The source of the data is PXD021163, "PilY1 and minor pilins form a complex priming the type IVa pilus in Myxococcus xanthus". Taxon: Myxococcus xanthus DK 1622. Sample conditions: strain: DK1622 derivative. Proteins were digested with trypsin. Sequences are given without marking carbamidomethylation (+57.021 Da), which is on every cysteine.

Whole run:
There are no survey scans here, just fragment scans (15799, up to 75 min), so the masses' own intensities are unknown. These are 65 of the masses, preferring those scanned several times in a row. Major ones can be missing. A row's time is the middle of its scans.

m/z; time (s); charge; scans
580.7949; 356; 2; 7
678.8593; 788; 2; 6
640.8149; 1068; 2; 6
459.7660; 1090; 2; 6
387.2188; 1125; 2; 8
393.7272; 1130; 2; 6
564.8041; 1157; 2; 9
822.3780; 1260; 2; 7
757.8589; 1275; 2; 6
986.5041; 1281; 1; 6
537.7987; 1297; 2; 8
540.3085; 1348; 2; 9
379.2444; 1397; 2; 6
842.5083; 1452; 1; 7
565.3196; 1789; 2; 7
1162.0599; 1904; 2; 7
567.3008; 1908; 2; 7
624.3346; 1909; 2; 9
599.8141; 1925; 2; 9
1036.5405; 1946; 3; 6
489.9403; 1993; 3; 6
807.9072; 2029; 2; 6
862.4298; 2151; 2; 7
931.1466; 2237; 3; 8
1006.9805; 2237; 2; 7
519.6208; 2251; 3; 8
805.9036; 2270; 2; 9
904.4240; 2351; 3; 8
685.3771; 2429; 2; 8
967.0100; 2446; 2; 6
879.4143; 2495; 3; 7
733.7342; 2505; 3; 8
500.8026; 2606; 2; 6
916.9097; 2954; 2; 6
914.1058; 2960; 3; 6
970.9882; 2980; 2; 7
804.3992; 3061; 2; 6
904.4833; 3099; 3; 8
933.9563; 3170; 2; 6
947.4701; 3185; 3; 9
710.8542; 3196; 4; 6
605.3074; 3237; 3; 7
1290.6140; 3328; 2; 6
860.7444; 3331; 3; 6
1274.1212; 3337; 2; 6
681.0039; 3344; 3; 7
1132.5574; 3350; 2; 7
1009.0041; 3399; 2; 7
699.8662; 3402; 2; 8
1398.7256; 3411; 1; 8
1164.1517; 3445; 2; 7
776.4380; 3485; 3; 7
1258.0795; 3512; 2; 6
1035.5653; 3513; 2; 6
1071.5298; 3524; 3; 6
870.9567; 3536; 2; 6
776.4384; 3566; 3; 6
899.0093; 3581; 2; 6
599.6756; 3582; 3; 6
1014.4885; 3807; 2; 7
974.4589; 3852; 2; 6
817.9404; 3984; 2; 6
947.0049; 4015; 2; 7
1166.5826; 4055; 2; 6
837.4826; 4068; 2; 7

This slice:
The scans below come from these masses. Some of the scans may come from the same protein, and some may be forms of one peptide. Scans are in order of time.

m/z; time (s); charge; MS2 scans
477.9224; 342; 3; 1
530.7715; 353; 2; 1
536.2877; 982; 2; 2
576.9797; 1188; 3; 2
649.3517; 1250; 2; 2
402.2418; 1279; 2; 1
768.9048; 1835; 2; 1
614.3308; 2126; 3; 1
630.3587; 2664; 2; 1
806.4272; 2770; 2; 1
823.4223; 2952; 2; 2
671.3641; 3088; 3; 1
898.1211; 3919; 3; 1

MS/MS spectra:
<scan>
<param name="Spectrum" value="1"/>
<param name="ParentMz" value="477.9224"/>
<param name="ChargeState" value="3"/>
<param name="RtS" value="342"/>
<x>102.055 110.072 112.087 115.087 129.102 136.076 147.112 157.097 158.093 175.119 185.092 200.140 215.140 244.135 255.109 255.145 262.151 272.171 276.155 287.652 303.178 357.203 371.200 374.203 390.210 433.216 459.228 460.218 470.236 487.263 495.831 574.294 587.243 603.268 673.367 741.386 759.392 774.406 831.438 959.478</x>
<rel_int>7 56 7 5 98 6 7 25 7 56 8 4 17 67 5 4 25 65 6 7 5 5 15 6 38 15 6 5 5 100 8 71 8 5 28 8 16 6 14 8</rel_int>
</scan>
Matched peaks:
m/z 112.087: immonium R-NH3
m/z 129.102: a2
m/z 157.097: b2
m/z 158.093: y1-NH3
m/z 175.119: y1
m/z 185.092: internal SP
m/z 244.135: y5^2
m/z 287.652: y6^2
m/z 303.178: y3
m/z 371.200: b8-H2O^2
m/z 374.203: internal GSKT
m/z 390.210: y4
m/z 470.236: y5-NH3
m/z 487.263: y5
m/z 574.294: y6
m/z 673.367: y7
m/z 741.386: b8-H2O
m/z 774.406: y8
m/z 831.438: y9
Top candidate: VGSKTQGTVSPSGAR
Posterior probability: 0.99
Other contenders: n/a
From: Efflux transporter, RND family, MFP subunit (MXAN_2968, Q1D846)

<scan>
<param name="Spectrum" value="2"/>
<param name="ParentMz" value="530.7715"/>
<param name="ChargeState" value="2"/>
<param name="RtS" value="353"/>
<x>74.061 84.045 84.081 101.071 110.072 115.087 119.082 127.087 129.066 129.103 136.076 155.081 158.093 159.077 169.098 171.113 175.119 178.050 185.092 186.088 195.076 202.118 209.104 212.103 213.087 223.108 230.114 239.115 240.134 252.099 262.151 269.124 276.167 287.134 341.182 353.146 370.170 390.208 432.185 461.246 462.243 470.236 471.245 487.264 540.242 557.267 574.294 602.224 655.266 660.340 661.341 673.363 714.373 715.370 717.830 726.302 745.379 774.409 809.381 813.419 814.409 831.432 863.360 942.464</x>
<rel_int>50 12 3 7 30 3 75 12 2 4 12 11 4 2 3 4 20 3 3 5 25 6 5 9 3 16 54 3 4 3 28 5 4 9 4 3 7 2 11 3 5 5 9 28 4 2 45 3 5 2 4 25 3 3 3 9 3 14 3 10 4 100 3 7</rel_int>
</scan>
Relative to scan 1, the neutral mass is about 371.22 Da lighter. The peaks in common include that scan's y1, y4, y5, y7, y8 and y9.
Matched peaks:
m/z 74.061: a1
m/z 84.045: immonium Q-NH3
m/z 101.071: immonium Q
m/z 129.066: internal GA
m/z 158.093: y1-NH3
m/z 159.077: internal GT
m/z 175.119: y1
m/z 185.092: internal SP
m/z 186.088: internal QG
m/z 202.118: a2
m/z 212.103: b2-H2O
m/z 213.087: b2-NH3
m/z 230.114: b2
m/z 269.124: b3-H2O
m/z 287.134: b3
m/z 370.170: b4-H2O
m/z 390.208: y4
m/z 470.236: y5-NH3
m/z 471.245: y10-H2O^2
m/z 487.264: y5
m/z 673.363: y7
m/z 774.409: y8
m/z 813.419: y9-H2O
m/z 814.409: y9-NH3
m/z 831.432: y9
m/z 942.464: y10-NH3
Top candidate: TQGTVSPSGAR
Posterior probability: 0.99
Other contenders: n/a
From: Efflux transporter, RND family, MFP subunit (MXAN_2968, Q1D846)

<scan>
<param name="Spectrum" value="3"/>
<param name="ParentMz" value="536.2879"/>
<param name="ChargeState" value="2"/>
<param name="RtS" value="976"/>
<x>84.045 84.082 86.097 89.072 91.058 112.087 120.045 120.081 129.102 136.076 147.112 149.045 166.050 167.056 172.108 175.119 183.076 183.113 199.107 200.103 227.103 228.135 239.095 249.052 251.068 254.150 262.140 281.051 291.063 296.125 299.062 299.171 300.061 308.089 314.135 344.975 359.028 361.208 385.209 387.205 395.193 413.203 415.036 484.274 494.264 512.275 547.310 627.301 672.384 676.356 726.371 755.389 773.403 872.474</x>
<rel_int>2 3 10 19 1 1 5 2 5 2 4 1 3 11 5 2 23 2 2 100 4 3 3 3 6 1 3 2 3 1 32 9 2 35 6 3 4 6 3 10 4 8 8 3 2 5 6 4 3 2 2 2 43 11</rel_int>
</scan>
Matched peaks:
m/z 84.045: immonium E-H2O
m/z 84.082: immonium K-NH3
m/z 129.102: y1-H2O
m/z 147.112: y1
m/z 172.108: a2
m/z 183.076: b2-NH3
m/z 199.107: internal PE-CO
m/z 200.103: b2
m/z 227.103: internal PE
m/z 228.135: internal QV
m/z 262.140: y2
m/z 296.125: internal PES-H2O
m/z 299.171: b3
m/z 314.135: internal PES
m/z 361.208: y3
m/z 387.205: y7^2
m/z 413.203: internal VPES
m/z 512.275: internal PESVV
m/z 547.310: y5
m/z 627.301: internal PESVVD
m/z 676.356: y6
m/z 755.389: y7-H2O
m/z 773.403: y7
m/z 872.474: y8
Top candidate: AQVPESVVDK
Posterior probability: 0.99
Other contenders: n/a
From: Efflux transporter, RND family, MFP subunit (MXAN_2968, Q1D846)

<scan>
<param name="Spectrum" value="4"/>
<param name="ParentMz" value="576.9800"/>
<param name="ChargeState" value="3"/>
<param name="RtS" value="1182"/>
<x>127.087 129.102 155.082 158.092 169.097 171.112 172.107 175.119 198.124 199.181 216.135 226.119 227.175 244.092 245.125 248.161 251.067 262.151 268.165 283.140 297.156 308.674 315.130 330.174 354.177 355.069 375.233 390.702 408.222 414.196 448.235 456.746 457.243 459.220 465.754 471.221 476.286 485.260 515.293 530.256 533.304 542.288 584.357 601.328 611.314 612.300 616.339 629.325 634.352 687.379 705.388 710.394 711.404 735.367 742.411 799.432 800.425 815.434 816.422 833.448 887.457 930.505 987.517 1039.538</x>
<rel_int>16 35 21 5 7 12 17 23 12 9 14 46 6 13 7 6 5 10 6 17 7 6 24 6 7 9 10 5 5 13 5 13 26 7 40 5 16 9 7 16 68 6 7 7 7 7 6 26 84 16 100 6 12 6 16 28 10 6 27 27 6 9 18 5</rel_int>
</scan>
Matched peaks:
m/z 127.087: internal GP-CO
m/z 155.082: internal GP
m/z 158.092: y1-NH3
m/z 171.112: internal AV
m/z 175.119: y1
m/z 198.124: b2-H2O
m/z 216.135: b2
m/z 226.119: internal PQ
m/z 244.092: internal NE
m/z 245.125: y2-NH3
m/z 262.151: y2
m/z 268.165: internal LGP
m/z 283.140: internal GPQ
m/z 297.156: internal PQA
m/z 308.674: y6-H2O^2
m/z 315.130: internal NEA
m/z 330.174: b3
m/z 354.177: internal GPQA
m/z 375.233: y3
m/z 408.222: y8-H2O^2
m/z 414.196: internal NEAV
m/z 456.746: y9-H2O^2
m/z 457.243: y9-NH3^2
m/z 459.220: b4
m/z 465.754: y9^2
m/z 476.286: y4
m/z 485.260: y10-H2O^2
m/z 515.293: y5-H2O
m/z 530.256: b5
m/z 533.304: y5
m/z 542.288: y11-NH3^2
m/z 601.328: a6
m/z 611.314: b6-H2O
m/z 612.300: b6-NH3
m/z 616.339: y6-H2O
m/z 629.325: b6
m/z 634.352: y6
m/z 687.379: y7-H2O
m/z 705.388: y7
m/z 742.411: b7
m/z 799.432: b8
m/z 815.434: y8-H2O
m/z 816.422: y8-NH3
m/z 833.448: y8
m/z 930.505: y9
m/z 987.517: y10
Top candidate: SKNEAVLGPQATGTISR
Posterior probability: 0.99
Other contenders: n/a
From: Efflux transporter, RND family, MFP subunit (MXAN_2968, Q1D846)

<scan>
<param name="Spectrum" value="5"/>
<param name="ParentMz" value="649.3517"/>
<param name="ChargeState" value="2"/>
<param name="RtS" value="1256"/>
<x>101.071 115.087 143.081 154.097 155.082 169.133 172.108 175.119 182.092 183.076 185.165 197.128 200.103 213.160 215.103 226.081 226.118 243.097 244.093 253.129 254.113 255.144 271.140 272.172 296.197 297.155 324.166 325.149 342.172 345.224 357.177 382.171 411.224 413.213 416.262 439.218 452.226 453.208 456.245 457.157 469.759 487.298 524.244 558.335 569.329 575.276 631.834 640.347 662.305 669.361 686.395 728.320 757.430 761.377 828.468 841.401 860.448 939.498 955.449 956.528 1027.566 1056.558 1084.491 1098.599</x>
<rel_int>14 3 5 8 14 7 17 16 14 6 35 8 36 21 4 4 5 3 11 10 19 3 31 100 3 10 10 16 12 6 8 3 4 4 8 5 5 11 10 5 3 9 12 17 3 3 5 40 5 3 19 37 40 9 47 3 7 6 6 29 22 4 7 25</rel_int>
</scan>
Matched peaks:
m/z 101.071: a1
m/z 115.087: internal AA-CO
m/z 143.081: internal AA
m/z 172.108: a2
m/z 175.119: y1
m/z 182.092: b2-H2O
m/z 183.076: b2-NH3
m/z 200.103: b2
m/z 253.129: b3-H2O
m/z 254.113: b3-NH3
m/z 271.140: b3
m/z 324.166: b4-H2O
m/z 325.149: b4-NH3
m/z 345.224: y3
m/z 416.262: y4
m/z 452.226: b5-H2O
m/z 453.208: b5-NH3
m/z 487.298: y5
m/z 524.244: b6-NH3
m/z 558.335: y6
m/z 640.347: prec-H2O^2
m/z 669.361: y7-NH3
m/z 686.395: y7
m/z 757.430: y8
m/z 828.468: y9
m/z 939.498: y10-NH3
m/z 956.528: y10
m/z 1027.566: y11
m/z 1098.599: y12
Top candidate: QAAAQAAQAAAGLR
Posterior probability: 0.99
Other contenders: n/a
From: Efflux transporter, RND family, MFP subunit (MXAN_2968, Q1D846)

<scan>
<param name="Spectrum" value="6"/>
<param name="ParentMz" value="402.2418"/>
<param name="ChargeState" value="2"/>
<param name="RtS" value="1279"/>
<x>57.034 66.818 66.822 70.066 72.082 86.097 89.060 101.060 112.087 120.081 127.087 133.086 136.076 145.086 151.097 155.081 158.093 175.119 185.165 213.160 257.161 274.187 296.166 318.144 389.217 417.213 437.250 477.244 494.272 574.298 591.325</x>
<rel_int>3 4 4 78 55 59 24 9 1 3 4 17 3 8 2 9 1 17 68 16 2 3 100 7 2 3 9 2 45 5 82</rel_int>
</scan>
Matched peaks:
m/z 70.066: immonium P
m/z 72.082: immonium V
m/z 86.097: immonium L/I
m/z 112.087: immonium R-NH3
m/z 127.087: internal PG-CO
m/z 136.076: immonium Y
m/z 155.081: internal PG
m/z 158.093: y1-NH3
m/z 175.119: y1
m/z 185.165: a2
m/z 213.160: b2
m/z 257.161: y2-NH3
m/z 274.187: y2
m/z 296.166: y5^2
m/z 318.144: internal PGY
m/z 417.213: internal PGYV
m/z 437.250: y3
m/z 477.244: y4-NH3
m/z 494.272: y4
m/z 574.298: y5-NH3
m/z 591.325: y5
Top candidate: VLPGYVR
Posterior probability: 0.99
Other contenders: n/a
From: Efflux transporter, RND family, MFP subunit (MXAN_2968, Q1D846)

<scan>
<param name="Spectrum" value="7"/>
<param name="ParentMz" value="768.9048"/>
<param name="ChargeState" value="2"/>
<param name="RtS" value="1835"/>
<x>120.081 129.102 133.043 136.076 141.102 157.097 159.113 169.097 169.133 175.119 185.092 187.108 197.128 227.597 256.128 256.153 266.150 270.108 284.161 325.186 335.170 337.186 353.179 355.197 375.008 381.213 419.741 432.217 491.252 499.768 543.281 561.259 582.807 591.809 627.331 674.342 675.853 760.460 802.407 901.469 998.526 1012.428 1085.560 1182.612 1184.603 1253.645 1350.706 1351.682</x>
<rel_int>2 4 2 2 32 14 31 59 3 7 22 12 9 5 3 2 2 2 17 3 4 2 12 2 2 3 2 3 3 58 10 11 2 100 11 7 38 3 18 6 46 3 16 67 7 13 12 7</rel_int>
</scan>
Matched peaks:
m/z 157.097: internal PS-CO
m/z 159.113: a2
m/z 169.097: b2-H2O
m/z 169.133: internal VP-CO
m/z 175.119: y1
m/z 185.092: internal PS
m/z 187.108: b2
m/z 197.128: internal VP
m/z 256.128: internal APS
m/z 266.150: b3-H2O
m/z 284.161: b3
m/z 325.186: internal PVQ
m/z 337.186: b4-H2O
m/z 353.179: internal PAPS
m/z 355.197: b4
m/z 381.213: internal PSPV
m/z 432.217: y3
m/z 491.252: y8-NH3^2
m/z 499.768: y8^2
m/z 543.281: y9^2
m/z 561.259: y4
m/z 582.807: y10-H2O^2
m/z 591.809: y10^2
m/z 627.331: y11^2
m/z 674.342: y5
m/z 675.853: y12^2
m/z 802.407: y6
m/z 901.469: y7
m/z 998.526: y8
m/z 1085.560: y9
m/z 1182.612: y10
m/z 1253.645: y11
m/z 1350.706: y12
Top candidate: SVPAPSPVQLEQER
Posterior probability: 0.99
Other contenders: n/a
From: Conserved domain protein (MXAN_3085, Q1D7T5)

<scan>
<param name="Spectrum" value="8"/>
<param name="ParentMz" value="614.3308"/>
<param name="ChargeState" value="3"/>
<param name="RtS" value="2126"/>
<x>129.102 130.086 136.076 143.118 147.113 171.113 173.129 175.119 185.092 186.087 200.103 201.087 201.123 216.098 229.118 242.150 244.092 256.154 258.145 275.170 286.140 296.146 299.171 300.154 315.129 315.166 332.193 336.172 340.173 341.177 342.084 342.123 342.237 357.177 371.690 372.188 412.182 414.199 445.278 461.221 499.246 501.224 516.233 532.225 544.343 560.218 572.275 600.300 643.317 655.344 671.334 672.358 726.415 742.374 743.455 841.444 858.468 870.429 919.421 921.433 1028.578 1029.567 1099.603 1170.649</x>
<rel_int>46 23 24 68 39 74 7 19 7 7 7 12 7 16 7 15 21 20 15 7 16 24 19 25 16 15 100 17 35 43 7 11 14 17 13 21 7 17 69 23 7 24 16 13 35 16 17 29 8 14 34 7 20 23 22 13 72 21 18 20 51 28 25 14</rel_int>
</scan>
Matched peaks:
m/z 129.102: y1-H2O
m/z 130.086: y1-NH3
m/z 143.118: a2
m/z 147.113: y1
m/z 171.113: b2
m/z 186.087: internal GQ
m/z 200.103: internal QA
m/z 201.087: internal AE
m/z 201.123: internal LD-CO
m/z 216.098: internal DQ-CO
m/z 229.118: internal LD
m/z 242.150: internal VAA
m/z 244.092: internal DQ
m/z 258.145: y2-NH3
m/z 275.170: y2
m/z 286.140: internal GLD
m/z 299.171: internal QAV
m/z 300.154: b3
m/z 315.129: internal DQA
m/z 315.166: y3-NH3
m/z 332.193: y3
m/z 357.177: internal LDQ
m/z 414.199: internal GLDQ
m/z 445.278: y4
m/z 501.224: b6
m/z 544.343: y5
m/z 600.300: b7
m/z 671.334: b8
m/z 726.415: y7-NH3
m/z 742.374: b9
m/z 841.444: y8-NH3
m/z 858.468: y8
m/z 870.429: b11
m/z 1028.578: y10
m/z 1099.603: y11
m/z 1170.649: y12
Top candidate: VAESGGVAAAGLDQAVIGQK
Posterior probability: 0.99
Other contenders: n/a
From: Efflux transporter, RND family, MFP subunit (MXAN_2968, Q1D846)

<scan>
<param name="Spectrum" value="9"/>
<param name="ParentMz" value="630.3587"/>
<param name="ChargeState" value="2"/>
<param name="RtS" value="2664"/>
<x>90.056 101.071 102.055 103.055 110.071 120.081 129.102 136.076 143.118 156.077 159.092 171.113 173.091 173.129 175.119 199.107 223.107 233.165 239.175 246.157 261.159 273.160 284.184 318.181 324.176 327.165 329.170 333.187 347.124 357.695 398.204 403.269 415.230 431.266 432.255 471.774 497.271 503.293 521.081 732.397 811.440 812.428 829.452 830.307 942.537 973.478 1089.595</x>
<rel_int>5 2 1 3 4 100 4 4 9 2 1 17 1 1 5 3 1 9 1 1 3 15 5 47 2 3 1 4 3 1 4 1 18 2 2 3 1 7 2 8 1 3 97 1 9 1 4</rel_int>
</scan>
Matched peaks:
m/z 101.071: immonium Q
m/z 120.081: immonium F
m/z 143.118: a2
m/z 171.113: b2
m/z 175.119: y1
m/z 199.107: internal PT
m/z 233.165: internal LF-CO
m/z 246.157: y2
m/z 261.159: internal LF
m/z 318.181: b3
m/z 327.165: internal PTQ
m/z 333.187: y3
m/z 357.695: y7-H2O^2
m/z 398.204: internal PTQA
m/z 403.269: a4
m/z 415.230: y8^2
m/z 431.266: b4
m/z 432.255: y4
m/z 471.774: y9^2
m/z 497.271: internal PTQAV
m/z 503.293: y5
m/z 732.397: y7
m/z 811.440: b8-NH3
m/z 812.428: y8-NH3
m/z 829.452: y8
m/z 942.537: y9
m/z 1089.595: y10
Top candidate: GLFLPTQAVSAR
Posterior probability: 0.99
Other contenders: n/a
From: Efflux transporter, RND family, MFP subunit (MXAN_2968, Q1D846)

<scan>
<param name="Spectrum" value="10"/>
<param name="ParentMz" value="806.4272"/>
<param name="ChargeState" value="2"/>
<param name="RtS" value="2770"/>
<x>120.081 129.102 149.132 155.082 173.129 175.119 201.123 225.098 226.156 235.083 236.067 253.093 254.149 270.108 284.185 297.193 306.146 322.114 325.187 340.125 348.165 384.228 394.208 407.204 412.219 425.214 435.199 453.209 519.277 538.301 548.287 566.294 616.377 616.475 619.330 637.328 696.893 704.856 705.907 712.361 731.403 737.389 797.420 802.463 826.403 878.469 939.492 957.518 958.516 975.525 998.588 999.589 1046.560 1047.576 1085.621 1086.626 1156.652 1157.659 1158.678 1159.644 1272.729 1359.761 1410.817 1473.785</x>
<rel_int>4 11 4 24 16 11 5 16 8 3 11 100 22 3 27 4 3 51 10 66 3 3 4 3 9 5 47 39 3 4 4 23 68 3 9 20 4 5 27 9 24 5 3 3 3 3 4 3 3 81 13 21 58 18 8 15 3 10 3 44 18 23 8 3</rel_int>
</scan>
Matched peaks:
m/z 120.081: immonium F
m/z 173.129: internal SI-CO
m/z 175.119: y1
m/z 201.123: internal SI
m/z 225.098: a2
m/z 235.083: b2-H2O
m/z 253.093: b2
m/z 322.114: b3-H2O
m/z 340.125: b3
m/z 425.214: a4
m/z 435.199: b4-H2O
m/z 453.209: b4
m/z 538.301: a5
m/z 548.287: b5-H2O
m/z 566.294: b5
m/z 616.377: y6
m/z 637.328: b6
m/z 731.403: y7
m/z 797.420: prec-H2O^2
m/z 878.469: y8
m/z 957.518: y9-H2O
m/z 958.516: y9-H2O+i
m/z 975.525: y9
m/z 1046.560: y10
m/z 1159.644: y11
m/z 1272.729: y12
m/z 1359.761: y13
Top candidate: DHSIIAPFDGVITAR
Posterior probability: 0.99
Other contenders: n/a
From: Efflux transporter, RND family, MFP subunit (MXAN_2968, Q1D846)

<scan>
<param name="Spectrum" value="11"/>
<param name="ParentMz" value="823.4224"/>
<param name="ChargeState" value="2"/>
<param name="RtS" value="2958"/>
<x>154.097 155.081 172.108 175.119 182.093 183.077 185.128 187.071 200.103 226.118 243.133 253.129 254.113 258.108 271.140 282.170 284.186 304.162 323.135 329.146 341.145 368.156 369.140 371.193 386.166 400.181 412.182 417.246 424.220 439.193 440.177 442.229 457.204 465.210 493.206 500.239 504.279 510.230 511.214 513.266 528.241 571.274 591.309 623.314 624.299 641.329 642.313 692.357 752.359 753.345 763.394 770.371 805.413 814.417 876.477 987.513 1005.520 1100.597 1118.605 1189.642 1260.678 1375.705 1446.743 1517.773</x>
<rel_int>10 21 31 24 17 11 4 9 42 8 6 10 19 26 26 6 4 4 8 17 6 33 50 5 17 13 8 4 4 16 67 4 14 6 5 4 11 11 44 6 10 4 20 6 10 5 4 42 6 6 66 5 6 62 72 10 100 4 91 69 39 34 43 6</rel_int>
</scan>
Matched peaks:
m/z 172.108: a2
m/z 175.119: y1
m/z 182.093: b2-H2O
m/z 183.077: b2-NH3
m/z 185.128: internal AL
m/z 187.071: internal AD
m/z 200.103: b2
m/z 243.133: internal LE
m/z 253.129: b3-H2O
m/z 254.113: b3-NH3
m/z 258.108: internal AAD
m/z 271.140: b3
m/z 304.162: y2
m/z 329.146: internal AADA
m/z 368.156: b4-H2O
m/z 369.140: b4-NH3
m/z 371.193: internal DAAL
m/z 386.166: b4
m/z 417.246: y3
m/z 439.193: b5-H2O
m/z 440.177: b5-NH3
m/z 457.204: b5
m/z 504.279: y4
m/z 510.230: b6-H2O
m/z 511.214: b6-NH3
m/z 528.241: b6
m/z 591.309: y5
m/z 623.314: b7-H2O
m/z 624.299: b7-NH3
m/z 641.329: b7
m/z 692.357: y6
m/z 752.359: b8-H2O
m/z 753.345: b8-NH3
m/z 763.394: y7
m/z 770.371: b8
m/z 814.417: prec-H2O^2
m/z 876.477: y8
m/z 987.513: y9-H2O
m/z 1005.520: y9
m/z 1100.597: y10-H2O
m/z 1118.605: y10
m/z 1189.642: y11
m/z 1260.678: y12
m/z 1375.705: y13
m/z 1446.743: y14
m/z 1517.773: y15
Top candidate: QAADAALELATSSLER
Posterior probability: 0.99
Other contenders: n/a
From: Efflux transporter, RND family, MFP subunit (MXAN_2968, Q1D846)

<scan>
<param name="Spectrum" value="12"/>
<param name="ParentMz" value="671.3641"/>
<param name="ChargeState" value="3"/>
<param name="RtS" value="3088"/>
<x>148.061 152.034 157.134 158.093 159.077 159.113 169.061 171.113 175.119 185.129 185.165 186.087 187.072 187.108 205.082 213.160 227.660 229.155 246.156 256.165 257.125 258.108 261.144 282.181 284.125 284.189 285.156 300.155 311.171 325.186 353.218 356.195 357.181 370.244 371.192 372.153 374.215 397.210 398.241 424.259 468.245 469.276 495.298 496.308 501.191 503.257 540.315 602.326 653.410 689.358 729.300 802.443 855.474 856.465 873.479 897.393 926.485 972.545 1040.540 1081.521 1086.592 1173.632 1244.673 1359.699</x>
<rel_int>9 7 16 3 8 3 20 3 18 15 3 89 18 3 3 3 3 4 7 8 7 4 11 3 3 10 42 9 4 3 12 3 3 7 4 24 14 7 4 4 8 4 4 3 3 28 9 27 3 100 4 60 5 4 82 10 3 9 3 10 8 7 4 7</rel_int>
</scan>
Matched peaks:
m/z 157.134: internal LA-CO
m/z 158.093: a2
m/z 159.077: internal AS
m/z 159.113: internal SV-CO
m/z 169.061: b2-NH3
m/z 171.113: internal VA
m/z 175.119: y1
m/z 185.129: internal LA
m/z 185.165: internal VL-CO
m/z 186.087: b2
m/z 187.072: internal DA
m/z 187.108: internal SV
m/z 213.160: internal VL
m/z 246.156: y2
m/z 256.165: internal LAA
m/z 258.108: internal EQ
m/z 285.156: b3
m/z 300.155: internal ALD
m/z 370.244: a4
m/z 371.192: internal AALD
m/z 374.215: y3
m/z 398.241: b4
m/z 469.276: b5
m/z 503.257: y4
m/z 540.315: b6
m/z 602.326: y5
m/z 689.358: y6
m/z 802.443: y7
m/z 855.474: y8-H2O
m/z 873.479: y8
m/z 972.545: y9
m/z 1040.540: b11
m/z 1086.592: y10
m/z 1173.632: y11
m/z 1359.699: y13
Top candidate: GQVLAALDASNVAISVEQAR
Posterior probability: 0.99
Other contenders: n/a
From: Efflux transporter, RND family, MFP subunit (MXAN_2968, Q1D846)

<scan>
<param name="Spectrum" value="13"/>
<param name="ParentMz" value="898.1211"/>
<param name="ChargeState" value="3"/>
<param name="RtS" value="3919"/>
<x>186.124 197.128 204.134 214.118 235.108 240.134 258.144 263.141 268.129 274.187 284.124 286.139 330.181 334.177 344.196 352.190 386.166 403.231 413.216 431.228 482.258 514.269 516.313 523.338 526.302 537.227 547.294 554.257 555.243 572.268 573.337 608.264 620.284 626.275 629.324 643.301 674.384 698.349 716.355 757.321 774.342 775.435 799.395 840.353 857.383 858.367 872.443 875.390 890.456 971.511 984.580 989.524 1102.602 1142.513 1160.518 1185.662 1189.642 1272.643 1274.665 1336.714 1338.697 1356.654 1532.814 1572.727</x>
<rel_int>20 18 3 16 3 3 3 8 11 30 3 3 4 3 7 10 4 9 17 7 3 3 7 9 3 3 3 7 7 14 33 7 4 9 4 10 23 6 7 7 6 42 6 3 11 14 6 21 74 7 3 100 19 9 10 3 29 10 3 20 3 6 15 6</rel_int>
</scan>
Matched peaks:
m/z 186.124: a2
m/z 197.128: internal PV
m/z 214.118: b2
m/z 235.108: internal FS
m/z 240.134: internal SVA-H2O
m/z 258.144: internal SVA
m/z 268.129: internal TPS-H2O
m/z 274.187: y2
m/z 286.139: internal TPS
m/z 334.177: internal VFS
m/z 344.196: internal PVF
m/z 386.166: b4
m/z 403.231: y3
m/z 431.228: internal PVFS
m/z 482.258: internal PSTPV
m/z 516.313: y4
m/z 554.257: b6-H2O
m/z 555.243: b6-NH3
m/z 572.268: b6
m/z 573.337: y5
m/z 626.275: b7-NH3
m/z 629.324: internal PSTPVF
m/z 643.301: b7
m/z 674.384: y6
m/z 757.321: b8-NH3
m/z 774.342: b8
m/z 775.435: y7
m/z 857.383: b9-H2O
m/z 858.367: b9-NH3
m/z 872.443: y8-H2O
m/z 875.390: b9
m/z 890.456: y8
m/z 971.511: y9-H2O
m/z 989.524: y9
m/z 1102.602: y10
m/z 1142.513: b12-H2O
m/z 1160.518: b12
m/z 1189.642: y11
m/z 1336.714: y12
m/z 1356.654: b14
m/z 1532.814: y14
m/z 1572.727: b16-H2O
Top candidate: NVGDSVAMTPSTPVFSIVDTTGLEVR
Posterior probability: 0.99
Other contenders: n/a
From: Efflux transporter, RND family, MFP subunit (MXAN_2968, Q1D846)

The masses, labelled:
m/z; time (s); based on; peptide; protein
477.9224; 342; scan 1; VGSKTQGTVSPSGAR; Efflux transporter, RND family, MFP subunit (Q1D846)
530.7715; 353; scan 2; TQGTVSPSGAR; Efflux transporter, RND family, MFP subunit (Q1D846)
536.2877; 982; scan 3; AQVPESVVDK; Efflux transporter, RND family, MFP subunit (Q1D846)
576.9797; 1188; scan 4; SKNEAVLGPQATGTISR; Efflux transporter, RND family, MFP subunit (Q1D846)
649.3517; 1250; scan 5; QAAAQAAQAAAGLR; Efflux transporter, RND family, MFP subunit (Q1D846)
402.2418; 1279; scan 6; VLPGYVR; Efflux transporter, RND family, MFP subunit (Q1D846)
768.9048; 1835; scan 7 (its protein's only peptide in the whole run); SVPAPSPVQLEQER; Conserved domain protein (Q1D7T5) (rests on one peptide)
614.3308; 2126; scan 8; VAESGGVAAAGLDQAVIGQK; Efflux transporter, RND family, MFP subunit (Q1D846)
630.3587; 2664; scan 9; GLFLPTQAVSAR; Efflux transporter, RND family, MFP subunit (Q1D846)
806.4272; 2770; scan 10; DHSIIAPFDGVITAR; Efflux transporter, RND family, MFP subunit (Q1D846)
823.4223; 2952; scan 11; QAADAALELATSSLER; Efflux transporter, RND family, MFP subunit (Q1D846)
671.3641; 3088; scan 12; GQVLAALDASNVAISVEQAR; Efflux transporter, RND family, MFP subunit (Q1D846)
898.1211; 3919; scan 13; NVGDSVAMTPSTPVFSIVDTTGLEVR; Efflux transporter, RND family, MFP subunit (Q1D846)

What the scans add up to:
- Scans 1, 2, 3, 4, 5, 6, 8, 9, 10, 11, 12 and 13: 12 peptides of Efflux transporter, RND family, MFP subunit (MXAN_2968, Q1D846). These scans cover residues 69-85, 97-116, 120-135, 139-172, 180-194, 197-232, 235-249, 303-314 and 338-344 of its 373 residues.